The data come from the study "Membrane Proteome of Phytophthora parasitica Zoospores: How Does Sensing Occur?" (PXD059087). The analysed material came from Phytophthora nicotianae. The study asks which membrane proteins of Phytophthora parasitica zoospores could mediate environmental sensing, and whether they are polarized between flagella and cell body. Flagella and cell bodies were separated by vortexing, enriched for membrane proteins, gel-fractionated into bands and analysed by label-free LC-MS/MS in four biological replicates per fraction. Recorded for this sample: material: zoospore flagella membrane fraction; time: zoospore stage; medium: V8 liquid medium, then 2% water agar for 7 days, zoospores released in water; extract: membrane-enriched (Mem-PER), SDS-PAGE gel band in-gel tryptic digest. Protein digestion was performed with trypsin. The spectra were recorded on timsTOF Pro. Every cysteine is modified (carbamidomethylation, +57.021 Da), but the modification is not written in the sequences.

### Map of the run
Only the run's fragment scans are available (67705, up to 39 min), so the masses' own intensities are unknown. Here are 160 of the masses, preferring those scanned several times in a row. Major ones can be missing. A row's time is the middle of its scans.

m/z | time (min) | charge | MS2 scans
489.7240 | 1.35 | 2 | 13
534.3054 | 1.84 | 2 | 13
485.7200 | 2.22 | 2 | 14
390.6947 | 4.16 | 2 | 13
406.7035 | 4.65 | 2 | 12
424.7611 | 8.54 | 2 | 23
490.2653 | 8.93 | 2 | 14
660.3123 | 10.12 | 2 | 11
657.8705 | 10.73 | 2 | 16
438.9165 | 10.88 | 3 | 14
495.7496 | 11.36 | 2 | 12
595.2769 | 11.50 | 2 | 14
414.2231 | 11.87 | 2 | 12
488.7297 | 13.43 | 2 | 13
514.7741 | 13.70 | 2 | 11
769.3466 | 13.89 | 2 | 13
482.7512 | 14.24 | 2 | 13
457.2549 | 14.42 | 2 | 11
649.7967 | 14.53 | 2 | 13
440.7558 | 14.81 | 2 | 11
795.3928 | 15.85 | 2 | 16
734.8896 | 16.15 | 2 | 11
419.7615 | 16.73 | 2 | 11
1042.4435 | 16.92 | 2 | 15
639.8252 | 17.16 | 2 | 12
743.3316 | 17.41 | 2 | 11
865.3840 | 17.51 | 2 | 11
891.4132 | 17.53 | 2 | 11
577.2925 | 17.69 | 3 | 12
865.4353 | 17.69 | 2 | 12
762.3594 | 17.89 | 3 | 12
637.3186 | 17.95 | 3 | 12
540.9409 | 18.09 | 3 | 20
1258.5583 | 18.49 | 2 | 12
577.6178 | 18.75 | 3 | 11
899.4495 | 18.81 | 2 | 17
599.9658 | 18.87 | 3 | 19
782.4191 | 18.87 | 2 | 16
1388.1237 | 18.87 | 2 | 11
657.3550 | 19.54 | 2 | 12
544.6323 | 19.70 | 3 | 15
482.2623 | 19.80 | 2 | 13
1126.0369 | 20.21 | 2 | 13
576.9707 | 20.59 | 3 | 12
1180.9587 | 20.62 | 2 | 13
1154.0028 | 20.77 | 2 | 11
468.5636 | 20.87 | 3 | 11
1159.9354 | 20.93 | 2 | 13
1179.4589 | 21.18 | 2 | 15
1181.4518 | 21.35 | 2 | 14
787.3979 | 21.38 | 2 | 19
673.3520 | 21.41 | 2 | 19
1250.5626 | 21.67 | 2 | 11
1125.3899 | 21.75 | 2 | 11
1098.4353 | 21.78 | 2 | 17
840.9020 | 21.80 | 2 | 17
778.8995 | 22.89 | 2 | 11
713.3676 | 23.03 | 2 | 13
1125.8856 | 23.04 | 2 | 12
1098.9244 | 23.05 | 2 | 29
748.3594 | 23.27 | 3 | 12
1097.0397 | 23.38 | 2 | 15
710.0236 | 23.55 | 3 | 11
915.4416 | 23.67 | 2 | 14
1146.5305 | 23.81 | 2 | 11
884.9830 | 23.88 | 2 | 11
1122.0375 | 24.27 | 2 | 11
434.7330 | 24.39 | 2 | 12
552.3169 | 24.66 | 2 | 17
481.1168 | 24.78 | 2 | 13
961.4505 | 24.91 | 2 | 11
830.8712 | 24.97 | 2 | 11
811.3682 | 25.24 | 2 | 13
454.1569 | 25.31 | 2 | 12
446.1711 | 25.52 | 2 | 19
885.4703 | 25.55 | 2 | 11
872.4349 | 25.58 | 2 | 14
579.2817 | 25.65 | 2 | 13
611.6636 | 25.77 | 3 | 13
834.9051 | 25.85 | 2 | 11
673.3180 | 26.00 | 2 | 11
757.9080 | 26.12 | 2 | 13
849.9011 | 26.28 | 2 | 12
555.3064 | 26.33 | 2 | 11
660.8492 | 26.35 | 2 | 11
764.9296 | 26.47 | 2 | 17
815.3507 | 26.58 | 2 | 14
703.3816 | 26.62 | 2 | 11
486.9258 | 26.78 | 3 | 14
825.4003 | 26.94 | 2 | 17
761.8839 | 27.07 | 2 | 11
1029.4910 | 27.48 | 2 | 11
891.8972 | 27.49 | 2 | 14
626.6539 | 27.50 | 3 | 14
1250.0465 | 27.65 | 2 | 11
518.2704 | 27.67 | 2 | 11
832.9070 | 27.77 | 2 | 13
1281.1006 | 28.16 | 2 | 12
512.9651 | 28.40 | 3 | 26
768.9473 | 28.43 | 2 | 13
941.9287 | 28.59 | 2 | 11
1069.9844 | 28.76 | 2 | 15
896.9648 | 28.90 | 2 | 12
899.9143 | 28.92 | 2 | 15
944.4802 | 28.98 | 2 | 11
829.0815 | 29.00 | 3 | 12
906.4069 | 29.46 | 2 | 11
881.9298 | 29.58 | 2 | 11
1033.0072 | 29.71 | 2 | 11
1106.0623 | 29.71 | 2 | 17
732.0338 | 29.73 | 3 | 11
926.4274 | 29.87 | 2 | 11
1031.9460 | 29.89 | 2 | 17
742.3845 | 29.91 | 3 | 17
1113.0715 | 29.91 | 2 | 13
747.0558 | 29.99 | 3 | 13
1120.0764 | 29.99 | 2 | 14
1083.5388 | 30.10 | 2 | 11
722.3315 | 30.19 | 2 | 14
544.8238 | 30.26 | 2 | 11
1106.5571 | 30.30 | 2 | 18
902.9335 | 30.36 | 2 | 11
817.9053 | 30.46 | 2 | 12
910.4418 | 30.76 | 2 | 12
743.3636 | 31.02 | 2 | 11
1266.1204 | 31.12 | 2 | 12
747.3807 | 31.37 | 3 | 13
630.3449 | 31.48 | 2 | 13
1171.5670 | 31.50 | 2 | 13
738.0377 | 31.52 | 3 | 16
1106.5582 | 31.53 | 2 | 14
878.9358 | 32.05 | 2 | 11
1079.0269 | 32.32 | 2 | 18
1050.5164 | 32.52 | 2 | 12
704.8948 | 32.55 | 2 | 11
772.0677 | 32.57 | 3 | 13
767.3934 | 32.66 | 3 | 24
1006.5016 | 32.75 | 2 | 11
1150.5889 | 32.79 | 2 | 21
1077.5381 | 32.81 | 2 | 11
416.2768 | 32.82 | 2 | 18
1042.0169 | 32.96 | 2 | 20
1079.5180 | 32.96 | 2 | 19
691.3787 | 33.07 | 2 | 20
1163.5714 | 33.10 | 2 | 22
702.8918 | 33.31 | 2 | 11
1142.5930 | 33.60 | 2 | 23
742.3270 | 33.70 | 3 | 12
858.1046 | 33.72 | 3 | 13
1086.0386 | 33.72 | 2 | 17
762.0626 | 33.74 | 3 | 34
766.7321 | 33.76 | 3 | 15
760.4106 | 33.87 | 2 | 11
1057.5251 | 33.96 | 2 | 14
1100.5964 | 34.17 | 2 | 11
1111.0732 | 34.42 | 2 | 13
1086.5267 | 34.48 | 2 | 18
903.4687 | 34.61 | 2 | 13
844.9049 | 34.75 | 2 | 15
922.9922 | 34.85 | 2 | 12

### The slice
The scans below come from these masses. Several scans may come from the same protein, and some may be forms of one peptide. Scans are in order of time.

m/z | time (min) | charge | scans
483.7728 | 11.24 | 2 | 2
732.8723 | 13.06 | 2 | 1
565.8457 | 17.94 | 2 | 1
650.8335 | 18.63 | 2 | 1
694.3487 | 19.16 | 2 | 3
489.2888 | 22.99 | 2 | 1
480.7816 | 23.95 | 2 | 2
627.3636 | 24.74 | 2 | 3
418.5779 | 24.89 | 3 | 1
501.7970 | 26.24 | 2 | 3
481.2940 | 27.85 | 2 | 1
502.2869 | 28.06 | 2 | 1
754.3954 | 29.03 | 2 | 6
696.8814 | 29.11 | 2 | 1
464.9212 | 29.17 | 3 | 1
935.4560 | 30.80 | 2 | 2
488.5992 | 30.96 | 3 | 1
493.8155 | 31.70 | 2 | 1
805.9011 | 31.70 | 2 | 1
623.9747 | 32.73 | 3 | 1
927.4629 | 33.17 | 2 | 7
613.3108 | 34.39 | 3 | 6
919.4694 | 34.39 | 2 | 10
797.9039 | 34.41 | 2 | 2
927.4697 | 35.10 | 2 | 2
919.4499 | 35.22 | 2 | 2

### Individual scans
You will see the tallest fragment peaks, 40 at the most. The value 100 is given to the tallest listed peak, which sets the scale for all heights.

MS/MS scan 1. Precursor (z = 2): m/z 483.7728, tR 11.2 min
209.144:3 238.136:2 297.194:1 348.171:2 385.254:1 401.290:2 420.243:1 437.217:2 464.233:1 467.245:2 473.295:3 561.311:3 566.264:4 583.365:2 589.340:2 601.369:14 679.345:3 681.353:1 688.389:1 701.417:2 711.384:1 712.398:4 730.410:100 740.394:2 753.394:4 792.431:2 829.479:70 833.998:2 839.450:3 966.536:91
Ions assigned: 401.290: y3, 601.369: y5, 730.410: y6, 829.479: y7, 437.217: b4, 566.264: b5, 679.345: b6, 792.431: b7, 583.365: y5-H2O, 712.398: y6-H2O, 348.171: b3-H2O, 209.144: a2, 966.536: p
Possible peptides:
  HVEAEILR - 0.99

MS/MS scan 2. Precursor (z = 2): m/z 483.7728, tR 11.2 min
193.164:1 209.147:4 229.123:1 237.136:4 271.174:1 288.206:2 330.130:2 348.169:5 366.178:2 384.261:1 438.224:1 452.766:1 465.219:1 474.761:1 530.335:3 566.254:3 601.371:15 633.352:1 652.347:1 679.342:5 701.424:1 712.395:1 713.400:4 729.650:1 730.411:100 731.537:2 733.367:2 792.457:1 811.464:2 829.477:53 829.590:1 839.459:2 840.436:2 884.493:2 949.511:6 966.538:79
The same precursor as scan 1 and at about the same time. Recurring here: scan 1's b5, b6, y5, y6 and y7.
Ions assigned: 288.206: y2, 530.335: y4, 601.371: y5, 730.411: y6, 829.477: y7, 237.136: b2, 366.178: b3, 566.254: b5, 679.342: b6, 271.174: y2-NH3, 384.261: y3-NH3, 712.395: y6-H2O, 811.464: y7-H2O, 348.169: b3-H2O, 474.761: p-H2O²⁺, 966.538: p, 330.130: int(EAE)
Possible peptides:
  HVEAEILR - 0.99

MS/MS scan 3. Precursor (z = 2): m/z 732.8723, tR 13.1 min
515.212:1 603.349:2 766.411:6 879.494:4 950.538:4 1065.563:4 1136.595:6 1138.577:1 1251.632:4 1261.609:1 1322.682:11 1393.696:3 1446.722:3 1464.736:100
Ions assigned: 603.349: y6, 766.411: y7, 879.494: y8, 950.538: y9, 1065.563: y10, 1136.595: y11, 1251.632: y12, 1322.682: y13, 1393.696: y14, 515.212: b6, 1261.609: b13, 1464.736: p
Possible peptides:
  AAADADALYKAGE[+14.0157]GK - 0.55
  AAADADALYK[+14.0157]AGEGK - 0.35

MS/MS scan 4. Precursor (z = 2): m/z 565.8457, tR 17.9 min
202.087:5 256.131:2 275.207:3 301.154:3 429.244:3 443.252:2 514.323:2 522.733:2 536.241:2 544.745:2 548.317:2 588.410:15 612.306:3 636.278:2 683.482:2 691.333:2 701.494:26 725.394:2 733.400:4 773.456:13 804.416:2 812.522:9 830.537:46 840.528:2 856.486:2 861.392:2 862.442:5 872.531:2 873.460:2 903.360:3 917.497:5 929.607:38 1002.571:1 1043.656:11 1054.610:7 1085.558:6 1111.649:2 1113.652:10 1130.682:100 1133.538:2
Ions assigned: 275.207: y2, 588.410: y5, 701.494: y6, 830.537: y7, 929.607: y8, 1043.656: y9, 301.154: b3, 856.486: b8, 683.482: y6-H2O, 812.522: y7-H2O, 612.306: b6-H2O, 725.394: b7-H2O, 1130.682: p, 443.252: int(EISL)
Possible peptides:
  SNVEISLLKK - 0.99

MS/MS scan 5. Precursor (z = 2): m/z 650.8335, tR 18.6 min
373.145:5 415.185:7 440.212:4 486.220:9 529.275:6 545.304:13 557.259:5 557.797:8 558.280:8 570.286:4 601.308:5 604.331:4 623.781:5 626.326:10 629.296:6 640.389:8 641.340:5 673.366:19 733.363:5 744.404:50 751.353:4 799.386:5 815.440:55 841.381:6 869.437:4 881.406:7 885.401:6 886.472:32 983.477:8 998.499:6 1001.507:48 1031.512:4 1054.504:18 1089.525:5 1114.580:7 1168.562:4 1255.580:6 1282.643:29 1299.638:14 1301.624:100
Ions assigned: 545.304: y4, 673.366: y5, 744.404: y6, 815.440: y7, 886.472: y8, 1001.507: y9, 1114.580: y10, 557.797: y10²⁺, 415.185: b4, 486.220: b5, 557.259: b6, 885.401: b9, 869.437: y8-NH3
Possible peptides:
  ADIDAAAQEIQR - 0.99

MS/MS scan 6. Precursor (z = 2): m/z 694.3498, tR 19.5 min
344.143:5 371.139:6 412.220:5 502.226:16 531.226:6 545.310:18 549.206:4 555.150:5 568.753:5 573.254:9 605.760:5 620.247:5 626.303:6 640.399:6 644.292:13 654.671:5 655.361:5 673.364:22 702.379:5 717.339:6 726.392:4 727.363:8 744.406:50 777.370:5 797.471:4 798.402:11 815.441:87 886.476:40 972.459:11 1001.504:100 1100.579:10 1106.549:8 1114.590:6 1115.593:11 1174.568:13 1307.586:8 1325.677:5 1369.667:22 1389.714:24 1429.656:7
Relative to scan 5, the neutral mass is about 87.03 Da heavier. The peaks in common include that scan's y4, y5, y6, y7, y8, y9 and y10. Moved by the same mass: scan 5's b5 to 573.254 (b6 here), b6 to 644.292 (b7 here).
Ions assigned: 545.310: y4, 673.364: y5, 744.406: y6, 815.441: y7, 886.476: y8, 1001.504: y9, 1114.590: y10, 573.254: b6, 644.292: b7, 655.361: y5-H2O, 726.392: y6-H2O
Possible peptides:
  SADIDAAAQEIQR - 0.99

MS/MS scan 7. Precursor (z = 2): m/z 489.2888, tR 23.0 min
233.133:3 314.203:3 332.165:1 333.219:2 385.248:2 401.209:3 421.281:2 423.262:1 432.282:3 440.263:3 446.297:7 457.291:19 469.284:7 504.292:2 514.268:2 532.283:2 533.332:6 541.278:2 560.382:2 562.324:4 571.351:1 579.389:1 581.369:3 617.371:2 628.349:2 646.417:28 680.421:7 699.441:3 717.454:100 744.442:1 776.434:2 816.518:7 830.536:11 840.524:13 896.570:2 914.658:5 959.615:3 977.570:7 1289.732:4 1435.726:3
Ions assigned: 333.219: y3, 446.297: y4, 646.417: y6, 717.454: y7, 830.536: y8, 332.165: b3, 532.283: b5, 744.442: b7, 699.441: y7-H2O, 514.268: b5-H2O, 581.369: b6-CH4SO, 233.133: a2, 457.291: p-CH4SO²⁺, 977.570: p, 385.248: int(LASI)
Possible peptides:
  M[+15.9949]LASILVSK - 0.99

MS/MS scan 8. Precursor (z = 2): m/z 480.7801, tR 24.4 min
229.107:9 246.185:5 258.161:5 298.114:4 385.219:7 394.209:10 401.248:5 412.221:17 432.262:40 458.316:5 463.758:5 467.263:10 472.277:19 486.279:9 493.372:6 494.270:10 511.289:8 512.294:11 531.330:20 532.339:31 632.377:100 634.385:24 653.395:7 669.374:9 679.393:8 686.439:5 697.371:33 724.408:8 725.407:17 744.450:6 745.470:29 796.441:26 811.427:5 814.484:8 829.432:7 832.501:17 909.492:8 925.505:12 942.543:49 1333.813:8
Ions assigned: 246.185: y2, 432.262: y3, 531.330: y4, 632.377: y5, 745.470: y6, 832.501: y7, 814.484: y7-H2O, 412.221: b4-H2O, 511.289: b5-H2O, 697.371: b6-H2O, 796.441: b7-H2O, 472.277: p-NH3²⁺
Possible peptides:
  QSLTVWVK - 0.99

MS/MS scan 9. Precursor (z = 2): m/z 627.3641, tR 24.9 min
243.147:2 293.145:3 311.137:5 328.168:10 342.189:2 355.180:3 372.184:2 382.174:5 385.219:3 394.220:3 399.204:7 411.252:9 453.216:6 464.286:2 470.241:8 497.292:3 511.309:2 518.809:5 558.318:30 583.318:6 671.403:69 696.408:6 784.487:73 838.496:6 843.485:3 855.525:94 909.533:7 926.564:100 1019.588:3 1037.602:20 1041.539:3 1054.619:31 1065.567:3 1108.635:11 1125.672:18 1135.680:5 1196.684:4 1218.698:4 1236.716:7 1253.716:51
Ions assigned: 411.252: y3, 558.318: y4, 671.403: y5, 784.487: y6, 855.525: y7, 926.564: y8, 1054.619: y9, 1125.672: y10, 1196.684: y11, 328.168: b4, 399.204: b5, 470.241: b6, 583.318: b7, 696.408: b8, 843.485: b9, 394.220: y3-NH3, 838.496: y7-NH3, 909.533: y8-NH3, 1037.602: y9-NH3, 1108.635: y10-NH3, 311.137: b4-NH3, 382.174: b5-NH3, 453.216: b6-NH3, 1253.716: p, 497.292: int(LFHV), 511.309: int(LLFH)
Possible peptides:
  GAAQAALLFHVR - 0.99

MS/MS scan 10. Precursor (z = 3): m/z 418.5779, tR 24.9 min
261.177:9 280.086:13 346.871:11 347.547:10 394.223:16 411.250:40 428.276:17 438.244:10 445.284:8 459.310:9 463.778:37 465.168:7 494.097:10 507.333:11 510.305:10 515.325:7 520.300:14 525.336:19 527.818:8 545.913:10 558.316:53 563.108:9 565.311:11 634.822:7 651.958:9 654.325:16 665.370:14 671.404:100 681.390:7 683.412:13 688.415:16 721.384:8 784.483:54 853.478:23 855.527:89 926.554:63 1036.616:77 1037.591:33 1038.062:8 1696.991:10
The same neutral mass as scan 9, in a different charge state and at about the same time. Recurring here: that scan's y3, y4, y5, y6, y7 and y8.
Ions assigned: 411.250: y3, 558.316: y4, 671.404: y5, 784.483: y6, 855.527: y7, 926.554: y8, 463.778: y8²⁺, 527.818: y9²⁺, 394.223: y3-NH3, 1037.591: y9-NH3, 565.311: b7-H2O, 445.284: int(ALLF)
Possible peptides:
  GAAQAALLFHVR - 0.99

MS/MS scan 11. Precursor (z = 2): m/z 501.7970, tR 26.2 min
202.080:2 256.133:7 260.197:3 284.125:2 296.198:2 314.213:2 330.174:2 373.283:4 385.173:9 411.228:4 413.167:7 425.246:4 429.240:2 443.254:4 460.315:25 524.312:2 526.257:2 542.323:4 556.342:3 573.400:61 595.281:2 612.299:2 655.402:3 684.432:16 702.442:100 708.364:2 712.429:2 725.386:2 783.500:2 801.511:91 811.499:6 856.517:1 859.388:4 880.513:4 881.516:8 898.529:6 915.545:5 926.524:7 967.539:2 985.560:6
Against scan 4, this peptide measures about 128.10 Da lighter. Shifted by that mass: that scan's y5 to 460.315 (y4 here), y6 to 573.400 (y5 here), y7 to 702.442 (y6 here), y8 to 801.511 (y7 here), y9 to 915.545 (y8 here).
Ions assigned: 260.197: y2, 373.283: y3, 460.315: y4, 573.400: y5, 702.442: y6, 801.511: y7, 915.545: y8, 202.080: b2, 684.432: y6-H2O, 783.500: y7-H2O, 898.529: y8-NH3, 284.125: b3-NH3, 413.167: b4-NH3, 526.257: b5-NH3, 612.299: b6-H2O, 725.386: b7-H2O, 443.254: int(EISL)
Possible peptides:
  SNVEISLLK - 0.99

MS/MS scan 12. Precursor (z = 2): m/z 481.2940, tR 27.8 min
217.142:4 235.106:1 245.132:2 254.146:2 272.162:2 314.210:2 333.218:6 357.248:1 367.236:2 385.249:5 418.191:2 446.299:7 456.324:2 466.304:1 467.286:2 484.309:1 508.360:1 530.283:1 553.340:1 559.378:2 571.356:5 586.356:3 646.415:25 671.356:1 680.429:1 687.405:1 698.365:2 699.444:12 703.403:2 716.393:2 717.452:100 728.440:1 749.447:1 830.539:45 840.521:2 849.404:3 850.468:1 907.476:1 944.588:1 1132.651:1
Against scan 7, this peptide measures about 15.99 Da lighter. Recurring here: that scan's y3, y4, y6, y7 and y8. Moved by the same mass: scan 7's b7 to 728.440.
Ions assigned: 333.218: y3, 446.299: y4, 559.378: y5, 646.415: y6, 717.452: y7, 830.539: y8, 245.132: b2, 728.440: b7, 699.444: y7-H2O, 272.162: int(LAS), 314.210: int(SIL)
Possible peptides:
  MLASILVSK - 0.99

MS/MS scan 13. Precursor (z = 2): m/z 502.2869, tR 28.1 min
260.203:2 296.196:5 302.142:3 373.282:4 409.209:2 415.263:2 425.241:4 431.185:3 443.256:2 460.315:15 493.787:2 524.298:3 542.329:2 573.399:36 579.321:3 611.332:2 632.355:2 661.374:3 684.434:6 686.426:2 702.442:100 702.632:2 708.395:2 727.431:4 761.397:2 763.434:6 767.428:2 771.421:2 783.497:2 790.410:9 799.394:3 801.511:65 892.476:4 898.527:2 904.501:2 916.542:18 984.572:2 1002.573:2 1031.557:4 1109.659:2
Relative to scan 11, this peptide measures about 0.98 Da heavier. The peaks in common include that scan's y3, y4, y5, y6 and y7. Moved by the same mass: that scan's y8 to 916.542.
Ions assigned: 373.282: y3, 460.315: y4, 573.399: y5, 702.442: y6, 801.511: y7, 916.542: y8, 684.434: y6-H2O, 783.497: y7-H2O, 898.527: y8-H2O
Possible peptides:
  SN[+0.9840]VEISLLK - 0.99

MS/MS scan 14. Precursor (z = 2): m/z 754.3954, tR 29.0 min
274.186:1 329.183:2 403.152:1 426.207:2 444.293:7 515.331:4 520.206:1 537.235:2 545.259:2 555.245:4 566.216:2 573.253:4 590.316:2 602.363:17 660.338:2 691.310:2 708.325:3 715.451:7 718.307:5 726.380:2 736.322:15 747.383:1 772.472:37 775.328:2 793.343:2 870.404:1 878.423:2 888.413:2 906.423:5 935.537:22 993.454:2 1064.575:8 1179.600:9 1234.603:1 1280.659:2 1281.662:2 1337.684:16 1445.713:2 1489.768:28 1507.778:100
Ions assigned: 274.186: y2, 444.293: y4, 515.331: y5, 602.363: y6, 715.451: y7, 772.472: y8, 935.537: y9, 1064.575: y10, 1179.600: y11, 1280.659: y12, 1337.684: y13, 329.183: b4, 573.253: b6, 736.322: b7, 793.343: b8, 906.423: b9, 993.454: b10, 1234.603: b13, 660.338: y13-H2O²⁺, 555.245: b6-H2O, 718.307: b7-H2O, 775.328: b8-H2O, 888.413: b9-H2O, 545.259: a6, 708.325: a7, 878.423: a9, 1507.778: p, 1281.662: y12 iso1
Possible peptides:
  GLGTDEYGLSAAVVR - 0.99

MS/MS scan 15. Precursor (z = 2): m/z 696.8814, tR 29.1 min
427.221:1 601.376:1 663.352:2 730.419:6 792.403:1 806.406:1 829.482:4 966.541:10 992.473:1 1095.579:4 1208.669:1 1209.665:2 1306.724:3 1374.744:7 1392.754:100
Relative to scan 1, the neutral mass is about 426.22 Da heavier. The peaks in common include scan 1's y5, y6 and y7. Moved by the same mass: that scan's b5 to 992.473 (b9 here).
Ions assigned: 601.376: y5, 730.419: y6, 829.482: y7, 966.541: y8, 1095.579: y9, 1208.669: y10, 427.221: b4, 663.352: b6, 792.403: b7, 992.473: b9, 1392.754: p, 1209.665: y10 iso1
Possible peptides:
  SPLEHVEAEILR - 0.99

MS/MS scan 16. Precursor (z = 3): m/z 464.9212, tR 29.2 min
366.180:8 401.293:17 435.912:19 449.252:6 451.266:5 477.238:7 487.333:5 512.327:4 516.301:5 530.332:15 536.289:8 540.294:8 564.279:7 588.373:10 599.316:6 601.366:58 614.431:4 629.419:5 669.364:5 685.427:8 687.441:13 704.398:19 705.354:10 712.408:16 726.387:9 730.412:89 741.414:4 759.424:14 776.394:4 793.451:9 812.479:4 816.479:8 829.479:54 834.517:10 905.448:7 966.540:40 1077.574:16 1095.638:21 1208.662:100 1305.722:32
Same neutral mass as scan 15, in a different charge state and at about the same time. Recurring here: that scan's y5, y6, y7, y8 and y10.
Ions assigned: 401.293: y3, 530.332: y4, 601.366: y5, 730.412: y6, 829.479: y7, 966.540: y8, 1208.662: y10, 1305.722: y11, 435.912: y11³⁺, 564.279: b5, 712.408: y6-H2O, 1077.574: y9-H2O, 366.180: int(EHV), 705.354: int(PLEHVE)
Possible peptides:
  SPLEHVEAEILR - 0.99

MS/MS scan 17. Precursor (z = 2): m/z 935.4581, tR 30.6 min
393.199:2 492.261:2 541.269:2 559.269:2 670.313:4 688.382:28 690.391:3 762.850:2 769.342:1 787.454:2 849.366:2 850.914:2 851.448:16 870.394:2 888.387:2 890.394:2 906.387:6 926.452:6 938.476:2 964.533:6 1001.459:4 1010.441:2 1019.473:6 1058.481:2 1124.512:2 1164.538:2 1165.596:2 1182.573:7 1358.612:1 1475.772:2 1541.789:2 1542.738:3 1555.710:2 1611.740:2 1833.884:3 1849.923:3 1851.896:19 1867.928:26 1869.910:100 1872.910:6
Ions assigned: 492.261: y4, 688.382: y6, 851.448: y7, 964.533: y8, 559.269: b6, 906.387: b8, 1019.473: b9, 787.454: y7-CH4SO, 541.269: b6-H2O, 670.313: b7-H2O, 1001.459: b9-H2O, 926.452: p-H2O²⁺, 1869.910: p
Possible peptides:
  GLGTTEEW[+31.9898]IYPVVM[+15.9949]AR - 0.40
  other - 0.60

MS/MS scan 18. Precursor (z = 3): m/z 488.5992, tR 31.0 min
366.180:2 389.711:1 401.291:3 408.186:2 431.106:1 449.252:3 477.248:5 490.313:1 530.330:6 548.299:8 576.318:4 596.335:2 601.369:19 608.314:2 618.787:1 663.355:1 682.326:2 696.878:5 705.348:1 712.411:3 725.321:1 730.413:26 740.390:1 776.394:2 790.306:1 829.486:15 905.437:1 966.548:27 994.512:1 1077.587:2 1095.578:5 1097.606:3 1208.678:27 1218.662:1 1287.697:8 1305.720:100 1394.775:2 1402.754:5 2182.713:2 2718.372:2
Relative to scan 15, the neutral mass is about 71.03 Da heavier. Recurring here: that scan's y5, y6, y7, y8, y9 and y10.
Ions assigned: 401.291: y3, 530.330: y4, 601.369: y5, 730.413: y6, 829.486: y7, 966.548: y8, 1095.578: y9, 548.299: y9²⁺, 1208.678: y10, 1305.720: y11, 696.878: y12²⁺, 712.411: y6-H2O, 1077.587: y9-H2O, 1287.697: y11-H2O, 366.180: int(EHV), 477.248: int(PLEH), 576.318: int(PLEHV)
Possible peptides:
  ASPLEHVEAEILR - 0.99

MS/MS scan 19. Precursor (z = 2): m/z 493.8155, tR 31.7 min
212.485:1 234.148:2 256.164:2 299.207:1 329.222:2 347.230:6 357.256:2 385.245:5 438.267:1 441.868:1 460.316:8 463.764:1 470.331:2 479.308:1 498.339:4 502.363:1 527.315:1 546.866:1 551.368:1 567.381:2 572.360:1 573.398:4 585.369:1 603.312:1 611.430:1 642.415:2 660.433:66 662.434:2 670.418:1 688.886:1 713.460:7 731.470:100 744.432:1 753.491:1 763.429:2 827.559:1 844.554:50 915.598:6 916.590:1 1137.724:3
Ions assigned: 234.148: y2, 347.230: y3, 460.316: y4, 573.398: y5, 660.433: y6, 731.470: y7, 844.554: y8, 915.598: y9, 256.164: b3, 527.315: b6, 753.491: b8, 329.222: y3-H2O, 642.415: y6-H2O, 713.460: y7-H2O, 385.245: int(LASL)
Possible peptides:
  AALASLLLSK - 0.99

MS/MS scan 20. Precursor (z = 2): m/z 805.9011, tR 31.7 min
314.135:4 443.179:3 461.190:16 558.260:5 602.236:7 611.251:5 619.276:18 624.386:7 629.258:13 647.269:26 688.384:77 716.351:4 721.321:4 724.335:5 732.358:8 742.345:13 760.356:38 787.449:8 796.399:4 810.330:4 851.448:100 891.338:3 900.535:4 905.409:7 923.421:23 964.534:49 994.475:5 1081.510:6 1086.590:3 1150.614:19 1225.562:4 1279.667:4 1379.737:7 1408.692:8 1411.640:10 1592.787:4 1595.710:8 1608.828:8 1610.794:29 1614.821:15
Ions assigned: 688.384: y6, 851.448: y7, 964.534: y8, 1150.614: y9, 1279.667: y10, 1408.692: y11, 461.190: b4, 647.269: b5, 760.356: b6, 923.421: b7, 624.386: y6-CH4SO, 787.449: y7-CH4SO, 900.535: y8-CH4SO, 314.135: b3-H2O, 443.179: b4-H2O, 629.258: b5-H2O, 742.345: b6-H2O, 905.409: b7-H2O, 619.276: a5, 732.358: a6, 1610.794: p, 558.260: int(EEWI)
Possible peptides:
  TTEEWIYPVVM[+15.9949]AR - 0.95

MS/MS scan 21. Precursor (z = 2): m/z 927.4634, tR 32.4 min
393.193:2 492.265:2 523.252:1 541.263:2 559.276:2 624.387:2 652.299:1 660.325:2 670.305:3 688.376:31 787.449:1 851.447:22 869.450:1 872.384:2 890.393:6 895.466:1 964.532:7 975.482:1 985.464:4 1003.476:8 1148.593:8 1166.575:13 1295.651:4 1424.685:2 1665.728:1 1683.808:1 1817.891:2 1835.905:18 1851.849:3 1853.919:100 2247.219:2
Relative to scan 20, the neutral mass is about 243.12 Da heavier. Shared peaks include that scan's y7 and y8. Shifted by that mass: scan 20's b5 to 890.393 (b8 here), b6 to 1003.476 (b9 here).
Ions assigned: 393.193: y3, 492.265: y4, 851.447: y7, 964.532: y8, 1295.651: y10, 1424.685: y11, 1683.808: y14, 559.276: b6, 890.393: b8, 1003.476: b9, 624.387: y6-CH4SO, 787.449: y7-CH4SO, 541.263: b6-H2O, 670.305: b7-H2O, 872.384: b8-H2O, 985.464: b9-H2O, 975.482: a9, 895.466: p-CH4SO²⁺, 1853.919: p
Possible peptides:
  GLGTTEEW[+15.9949]IYPVVM[+15.9949]AR - 0.75
  other - 0.25

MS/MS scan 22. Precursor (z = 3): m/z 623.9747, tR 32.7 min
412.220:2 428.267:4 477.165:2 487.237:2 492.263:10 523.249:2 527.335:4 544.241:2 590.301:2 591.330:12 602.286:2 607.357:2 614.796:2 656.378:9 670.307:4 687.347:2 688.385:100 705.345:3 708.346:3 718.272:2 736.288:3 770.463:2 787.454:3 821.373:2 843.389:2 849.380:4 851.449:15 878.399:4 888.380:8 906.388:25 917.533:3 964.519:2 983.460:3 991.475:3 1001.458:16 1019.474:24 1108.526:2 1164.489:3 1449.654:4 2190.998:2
Ions assigned: 492.263: y4, 591.330: y5, 688.385: y6, 851.449: y7, 906.388: b8, 1019.474: b9, 428.267: y4-CH4SO, 527.335: y5-CH4SO, 787.454: y7-CH4SO, 412.220: b5-H2O, 670.307: b7-H2O, 888.380: b8-H2O, 1001.458: b9-H2O, 878.399: a8, 991.475: a9, 477.165: int(EEW[+31.9898])
Possible peptides:
  GLGTTEEW[+31.9898]IYPVVM[+15.9949]AR - 0.40
  other - 0.60

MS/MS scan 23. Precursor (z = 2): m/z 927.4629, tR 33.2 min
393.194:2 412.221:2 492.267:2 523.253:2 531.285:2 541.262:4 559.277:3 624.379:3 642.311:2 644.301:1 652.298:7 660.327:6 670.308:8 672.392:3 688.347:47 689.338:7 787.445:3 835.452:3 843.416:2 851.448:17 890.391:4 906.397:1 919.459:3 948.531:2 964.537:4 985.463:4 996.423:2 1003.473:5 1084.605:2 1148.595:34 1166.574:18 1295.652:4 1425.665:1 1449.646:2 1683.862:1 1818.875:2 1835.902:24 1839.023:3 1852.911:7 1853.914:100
Ions assigned: 393.194: y3, 492.267: y4, 851.448: y7, 964.537: y8, 1295.652: y10, 559.277: b6, 890.391: b8, 1003.473: b9, 787.445: y7-CH4SO, 412.221: b5-H2O, 541.262: b6-H2O, 670.308: b7-H2O, 985.463: b9-H2O, 1853.914: p
Possible peptides:
  GLGTTEEW[+15.9949]IYPVVM[+15.9949]AR - 0.40
  other - 0.60

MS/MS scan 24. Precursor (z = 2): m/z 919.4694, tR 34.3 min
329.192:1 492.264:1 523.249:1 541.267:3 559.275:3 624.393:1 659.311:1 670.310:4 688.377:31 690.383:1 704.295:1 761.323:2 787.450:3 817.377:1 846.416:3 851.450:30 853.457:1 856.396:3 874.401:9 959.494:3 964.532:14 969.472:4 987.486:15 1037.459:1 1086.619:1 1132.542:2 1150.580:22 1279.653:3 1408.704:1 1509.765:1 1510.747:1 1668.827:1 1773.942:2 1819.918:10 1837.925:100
Relative to scan 20, this peptide measures about 227.14 Da heavier. Recurring here: that scan's y7, y8, y10 and y11. Moved by the same mass: scan 20's b5 to 874.401 (b8 here), b6 to 987.486 (b9 here).
Ions assigned: 492.264: y4, 851.450: y7, 964.532: y8, 1279.653: y10, 1408.704: y11, 1509.765: y12, 559.275: b6, 874.401: b8, 987.486: b9, 787.450: y7-CH4SO, 1086.619: y9-CH4SO, 541.267: b6-H2O, 670.310: b7-H2O, 856.396: b8-H2O, 969.472: b9-H2O, 1132.542: b10-H2O, 959.494: a9, 1837.925: p
Possible peptides:
  GLGTTEEWIYPVVM[+15.9949]AR - 0.90

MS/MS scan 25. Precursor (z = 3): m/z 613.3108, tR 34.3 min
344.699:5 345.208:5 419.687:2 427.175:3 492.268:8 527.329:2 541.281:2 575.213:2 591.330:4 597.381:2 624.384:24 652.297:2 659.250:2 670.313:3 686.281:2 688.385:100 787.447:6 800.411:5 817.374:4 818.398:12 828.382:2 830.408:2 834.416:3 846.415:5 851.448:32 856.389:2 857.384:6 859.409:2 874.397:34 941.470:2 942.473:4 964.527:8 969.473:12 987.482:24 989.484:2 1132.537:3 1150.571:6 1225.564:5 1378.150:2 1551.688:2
Same neutral mass as scan 24, in a different charge state and at about the same time. The peaks in common include scan 24's b8, b9, y7 and y8.
Ions assigned: 591.330: y5, 688.385: y6, 344.699: y6²⁺, 851.448: y7, 964.527: y8, 834.416: y14²⁺, 874.397: b8, 987.482: b9, 527.329: y5-CH4SO, 624.384: y6-CH4SO, 787.447: y7-CH4SO, 670.313: b7-H2O, 856.389: b8-H2O, 969.473: b9-H2O, 1132.537: b10-H2O
Possible peptides:
  GLGTTEEWIYPVVM[+15.9949]AR - 0.90

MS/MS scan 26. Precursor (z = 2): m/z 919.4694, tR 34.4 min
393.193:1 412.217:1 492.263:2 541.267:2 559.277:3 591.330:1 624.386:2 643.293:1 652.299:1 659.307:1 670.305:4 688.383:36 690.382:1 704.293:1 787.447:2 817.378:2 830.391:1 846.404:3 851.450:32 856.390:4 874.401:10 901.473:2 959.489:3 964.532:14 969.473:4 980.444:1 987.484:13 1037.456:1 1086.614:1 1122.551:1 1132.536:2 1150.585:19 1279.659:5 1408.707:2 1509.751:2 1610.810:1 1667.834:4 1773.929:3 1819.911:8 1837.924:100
Same precursor as scan 24 and at about the same time. The peaks in common include that scan's b8, b9, y4, y7, y8, y10, y11 and y12.
Ions assigned: 393.193: y3, 492.263: y4, 591.330: y5, 688.383: y6, 851.450: y7, 964.532: y8, 1279.659: y10, 1408.707: y11, 1509.751: y12, 1610.810: y13, 1667.834: y14, 559.277: b6, 874.401: b8, 987.484: b9, 624.386: y6-CH4SO, 787.447: y7-CH4SO, 1086.614: y9-CH4SO, 412.217: b5-H2O, 541.267: b6-H2O, 670.305: b7-H2O, 856.390: b8-H2O, 969.473: b9-H2O, 1132.536: b10-H2O, 846.404: a8, 959.489: a9, 1837.924: p
Possible peptides:
  GLGTTEEWIYPVVM[+15.9949]AR - 0.99

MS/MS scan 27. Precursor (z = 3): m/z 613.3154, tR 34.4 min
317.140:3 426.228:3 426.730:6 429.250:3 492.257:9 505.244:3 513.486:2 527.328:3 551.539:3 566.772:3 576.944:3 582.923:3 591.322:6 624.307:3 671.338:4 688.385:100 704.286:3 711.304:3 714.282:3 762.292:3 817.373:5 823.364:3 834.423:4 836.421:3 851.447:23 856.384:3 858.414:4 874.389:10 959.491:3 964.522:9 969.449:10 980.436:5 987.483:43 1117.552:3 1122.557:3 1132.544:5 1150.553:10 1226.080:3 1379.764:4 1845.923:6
The same neutral mass as scan 24, at another charge and at about the same time. Recurring here: scan 24's b8, b9, y4, y7 and y8.
Ions assigned: 492.257: y4, 591.322: y5, 688.385: y6, 851.447: y7, 426.228: y7²⁺, 964.522: y8, 834.423: y14²⁺, 874.389: b8, 987.483: b9, 1150.553: b10, 527.328: y5-CH4SO, 856.384: b8-H2O, 969.449: b9-H2O, 1132.544: b10-H2O, 959.491: a9, 1122.557: a10
Possible peptides:
  GLGTTEEWIYPVVM[+15.9949]AR - 0.90

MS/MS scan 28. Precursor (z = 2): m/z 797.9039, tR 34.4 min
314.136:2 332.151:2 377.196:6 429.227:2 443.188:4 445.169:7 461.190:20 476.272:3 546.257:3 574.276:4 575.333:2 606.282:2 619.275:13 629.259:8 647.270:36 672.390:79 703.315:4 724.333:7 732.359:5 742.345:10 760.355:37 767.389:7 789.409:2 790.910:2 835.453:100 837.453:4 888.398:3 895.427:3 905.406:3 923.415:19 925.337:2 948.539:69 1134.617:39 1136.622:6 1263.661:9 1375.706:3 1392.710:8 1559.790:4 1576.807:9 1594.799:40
Compared with scan 20, this peptide measures about 15.99 Da lighter. Recurring here: that scan's b4, b5, b6 and b7. Shifted by that mass: scan 20's y6 to 672.390, y7 to 835.453, y8 to 948.539, y9 to 1134.617, y10 to 1263.661.
Ions assigned: 377.196: y3, 476.272: y4, 575.333: y5, 672.390: y6, 835.453: y7, 948.539: y8, 1134.617: y9, 1263.661: y10, 1392.710: y11, 461.190: b4, 647.270: b5, 760.355: b6, 923.415: b7, 314.136: b3-H2O, 629.259: b5-H2O, 742.345: b6-H2O, 905.406: b7-H2O, 619.275: a5, 732.359: a6, 895.427: a7, 1594.799: p
Possible peptides:
  TTEEWIYPVVMAR - 0.99

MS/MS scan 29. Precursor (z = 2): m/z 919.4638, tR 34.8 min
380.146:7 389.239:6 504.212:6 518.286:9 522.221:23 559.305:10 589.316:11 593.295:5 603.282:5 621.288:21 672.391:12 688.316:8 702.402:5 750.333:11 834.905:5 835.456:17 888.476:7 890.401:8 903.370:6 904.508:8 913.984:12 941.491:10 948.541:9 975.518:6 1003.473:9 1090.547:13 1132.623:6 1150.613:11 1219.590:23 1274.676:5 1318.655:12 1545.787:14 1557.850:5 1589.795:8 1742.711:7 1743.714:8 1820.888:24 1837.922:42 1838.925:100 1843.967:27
Ions assigned: 672.391: y6, 835.456: y7, 948.541: y8, 1150.613: y9, 688.316: b7, 890.401: b8, 1003.473: b9, 1837.922: p
Possible peptides:
  GLGTTEEW[+15.9949]IYPVVMAR - 0.40
  other - 0.60

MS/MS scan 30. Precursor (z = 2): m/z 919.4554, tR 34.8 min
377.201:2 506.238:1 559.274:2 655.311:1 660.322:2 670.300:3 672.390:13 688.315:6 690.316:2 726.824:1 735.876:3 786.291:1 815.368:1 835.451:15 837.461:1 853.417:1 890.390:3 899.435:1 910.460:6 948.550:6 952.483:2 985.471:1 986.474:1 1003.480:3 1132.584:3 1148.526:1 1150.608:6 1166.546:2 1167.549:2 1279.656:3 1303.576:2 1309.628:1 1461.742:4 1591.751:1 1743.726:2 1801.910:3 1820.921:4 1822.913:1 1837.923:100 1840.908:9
Ions assigned: 377.201: y3, 672.390: y6, 835.451: y7, 948.550: y8, 1150.608: y9, 1279.656: y10, 559.274: b6, 688.315: b7, 890.390: b8, 1003.480: b9, 1166.546: b10, 1461.742: b13, 670.300: b7-H2O, 985.471: b9-H2O, 1148.526: b10-H2O, 660.322: a7, 910.460: p-H2O²⁺, 1837.923: p, 986.474: b9-H2O iso1, 1167.549: b10 iso1
Possible peptides:
  GLGTTEEW[+15.9949]IYPVVMAR - 0.40
  other - 0.60

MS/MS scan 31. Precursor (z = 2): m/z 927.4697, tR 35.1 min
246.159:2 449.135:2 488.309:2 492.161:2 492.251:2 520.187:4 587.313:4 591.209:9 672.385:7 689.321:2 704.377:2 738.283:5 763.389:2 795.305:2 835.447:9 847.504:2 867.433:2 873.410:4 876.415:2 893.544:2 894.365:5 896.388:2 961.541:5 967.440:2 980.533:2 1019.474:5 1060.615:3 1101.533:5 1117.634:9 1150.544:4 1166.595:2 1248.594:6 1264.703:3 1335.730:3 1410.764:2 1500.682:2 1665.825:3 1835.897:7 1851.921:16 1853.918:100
Ions assigned: 246.159: y2, 672.385: y6, 835.447: y7, 1166.595: y9, 1019.474: b9, 1665.825: y14-H2O, 1853.918: p
Possible peptides:
  GLGTTEEW[+31.9898]IYPVVMAR - 0.25
  GLGTTEEWIYPVVM[+31.9898]AR - 0.10
  other - 0.65

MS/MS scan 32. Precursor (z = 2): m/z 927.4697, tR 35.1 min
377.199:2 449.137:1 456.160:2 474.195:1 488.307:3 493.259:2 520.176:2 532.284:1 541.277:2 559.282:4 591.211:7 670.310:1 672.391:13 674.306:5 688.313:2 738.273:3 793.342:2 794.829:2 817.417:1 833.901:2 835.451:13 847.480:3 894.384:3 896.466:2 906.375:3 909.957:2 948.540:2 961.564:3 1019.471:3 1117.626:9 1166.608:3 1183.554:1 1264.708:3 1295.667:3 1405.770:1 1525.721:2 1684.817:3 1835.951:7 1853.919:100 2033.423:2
Ions assigned: 377.199: y3, 672.391: y6, 835.451: y7, 948.540: y8, 1166.608: y9, 1295.667: y10, 1525.721: y12, 559.282: b6, 688.313: b7, 906.375: b8, 1019.471: b9, 833.901: y14-NH3²⁺, 670.310: b7-H2O, 1853.919: p
Possible peptides:
  GLGTTEEW[+31.9898]IYPVVMAR - 0.40
  other - 0.60

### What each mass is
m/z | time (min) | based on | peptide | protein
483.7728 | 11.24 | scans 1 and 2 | HVEAEILR | Annexin (Annexin) Family (A0A0W8CFB9)
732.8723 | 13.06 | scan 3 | AAADADALYKAGE[+14.0157]GK (site uncertain) | a variant or close relative of Annexin (Annexin) Family (A0A0W8CFB9)
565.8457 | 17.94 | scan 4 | SNVEISLLKK | a variant or close relative of Annexin (Annexin) Family (A0A0W8CFB9)
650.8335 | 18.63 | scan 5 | ADIDAAAQEIQR | Annexin (Annexin) Family (A0A0W8CFB9)
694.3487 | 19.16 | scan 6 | SADIDAAAQEIQR | Annexin (Annexin) Family (A0A0W8CFB9)
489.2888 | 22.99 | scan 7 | M[+15.9949]LASILVSK | a variant or close relative of Annexin (Annexin) Family (A0A0W8CFB9)
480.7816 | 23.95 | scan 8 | QSLTVWVK | Annexin (Annexin) Family (A0A0W8CFB9)
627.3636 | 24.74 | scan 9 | GAAQAALLFHVR | a variant or close relative of Annexin (Annexin) Family (A0A0W8CFB9)
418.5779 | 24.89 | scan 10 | GAAQAALLFHVR | a variant or close relative of Annexin (Annexin) Family (A0A0W8CFB9)
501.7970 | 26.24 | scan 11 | SNVEISLLK | a variant or close relative of Annexin (Annexin) Family (A0A0W8CFB9)
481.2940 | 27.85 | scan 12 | MLASILVSK | a variant or close relative of Annexin (Annexin) Family (A0A0W8CFB9)
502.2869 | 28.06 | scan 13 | SN[+0.9840]VEISLLK | a variant or close relative of Annexin (Annexin) Family (A0A0W8CFB9)
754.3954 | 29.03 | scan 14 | GLGTDEYGLSAAVVR | a variant or close relative of Annexin (Annexin) Family (A0A0W8CFB9)
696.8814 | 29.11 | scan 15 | SPLEHVEAEILR | Annexin (Annexin) Family (A0A0W8CFB9)
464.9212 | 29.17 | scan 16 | SPLEHVEAEILR | Annexin (Annexin) Family (A0A0W8CFB9)
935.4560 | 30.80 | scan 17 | GLGTTEEW[+31.9898]IYPVVM[+15.9949]AR (only a guess) | Annexin (Annexin) Family (A0A0W8CFB9), if the peptide is right
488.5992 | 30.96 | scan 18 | ASPLEHVEAEILR | Annexin (Annexin) Family (A0A0W8CFB9)
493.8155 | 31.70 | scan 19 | AALASLLLSK | Annexin (Annexin) Family (A0A0W8CFB9)
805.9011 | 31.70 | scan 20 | TTEEWIYPVVM[+15.9949]AR | Annexin (Annexin) Family (A0A0W8CFB9)
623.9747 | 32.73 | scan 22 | GLGTTEEW[+31.9898]IYPVVM[+15.9949]AR (only a guess) | Annexin (Annexin) Family (A0A0W8CFB9), if the peptide is right
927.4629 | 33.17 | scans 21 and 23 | GLGTTEEW[+15.9949]IYPVVM[+15.9949]AR (uncertain) | Annexin (Annexin) Family (A0A0W8CFB9), if the peptide is right
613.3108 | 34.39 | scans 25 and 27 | GLGTTEEWIYPVVM[+15.9949]AR | Annexin (Annexin) Family (A0A0W8CFB9)
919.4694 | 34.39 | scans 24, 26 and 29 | GLGTTEEWIYPVVM[+15.9949]AR | Annexin (Annexin) Family (A0A0W8CFB9)
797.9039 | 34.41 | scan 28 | TTEEWIYPVVMAR | Annexin (Annexin) Family (A0A0W8CFB9)
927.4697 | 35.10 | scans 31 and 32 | GLGTTEEW[+31.9898]IYPVVMAR (only a guess) | Annexin (Annexin) Family (A0A0W8CFB9), if the peptide is right
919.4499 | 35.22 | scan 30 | GLGTTEEW[+15.9949]IYPVVMAR (only a guess) | Annexin (Annexin) Family (A0A0W8CFB9), if the peptide is right

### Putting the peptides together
- Scans 1, 2, 3, 4, 5, 6, 7, 8, 9, 10, 11, 12, 13, 14, 15, 16, 18, 19, 20, 24, 25, 26, 27 and 28: 15 peptides of Annexin (Annexin) Family (AM588_10000439, A0A0W8CFB9) or of its close relatives. Scans 17, 21, 22, 23, 29, 30, 31 and 32 may belong here too.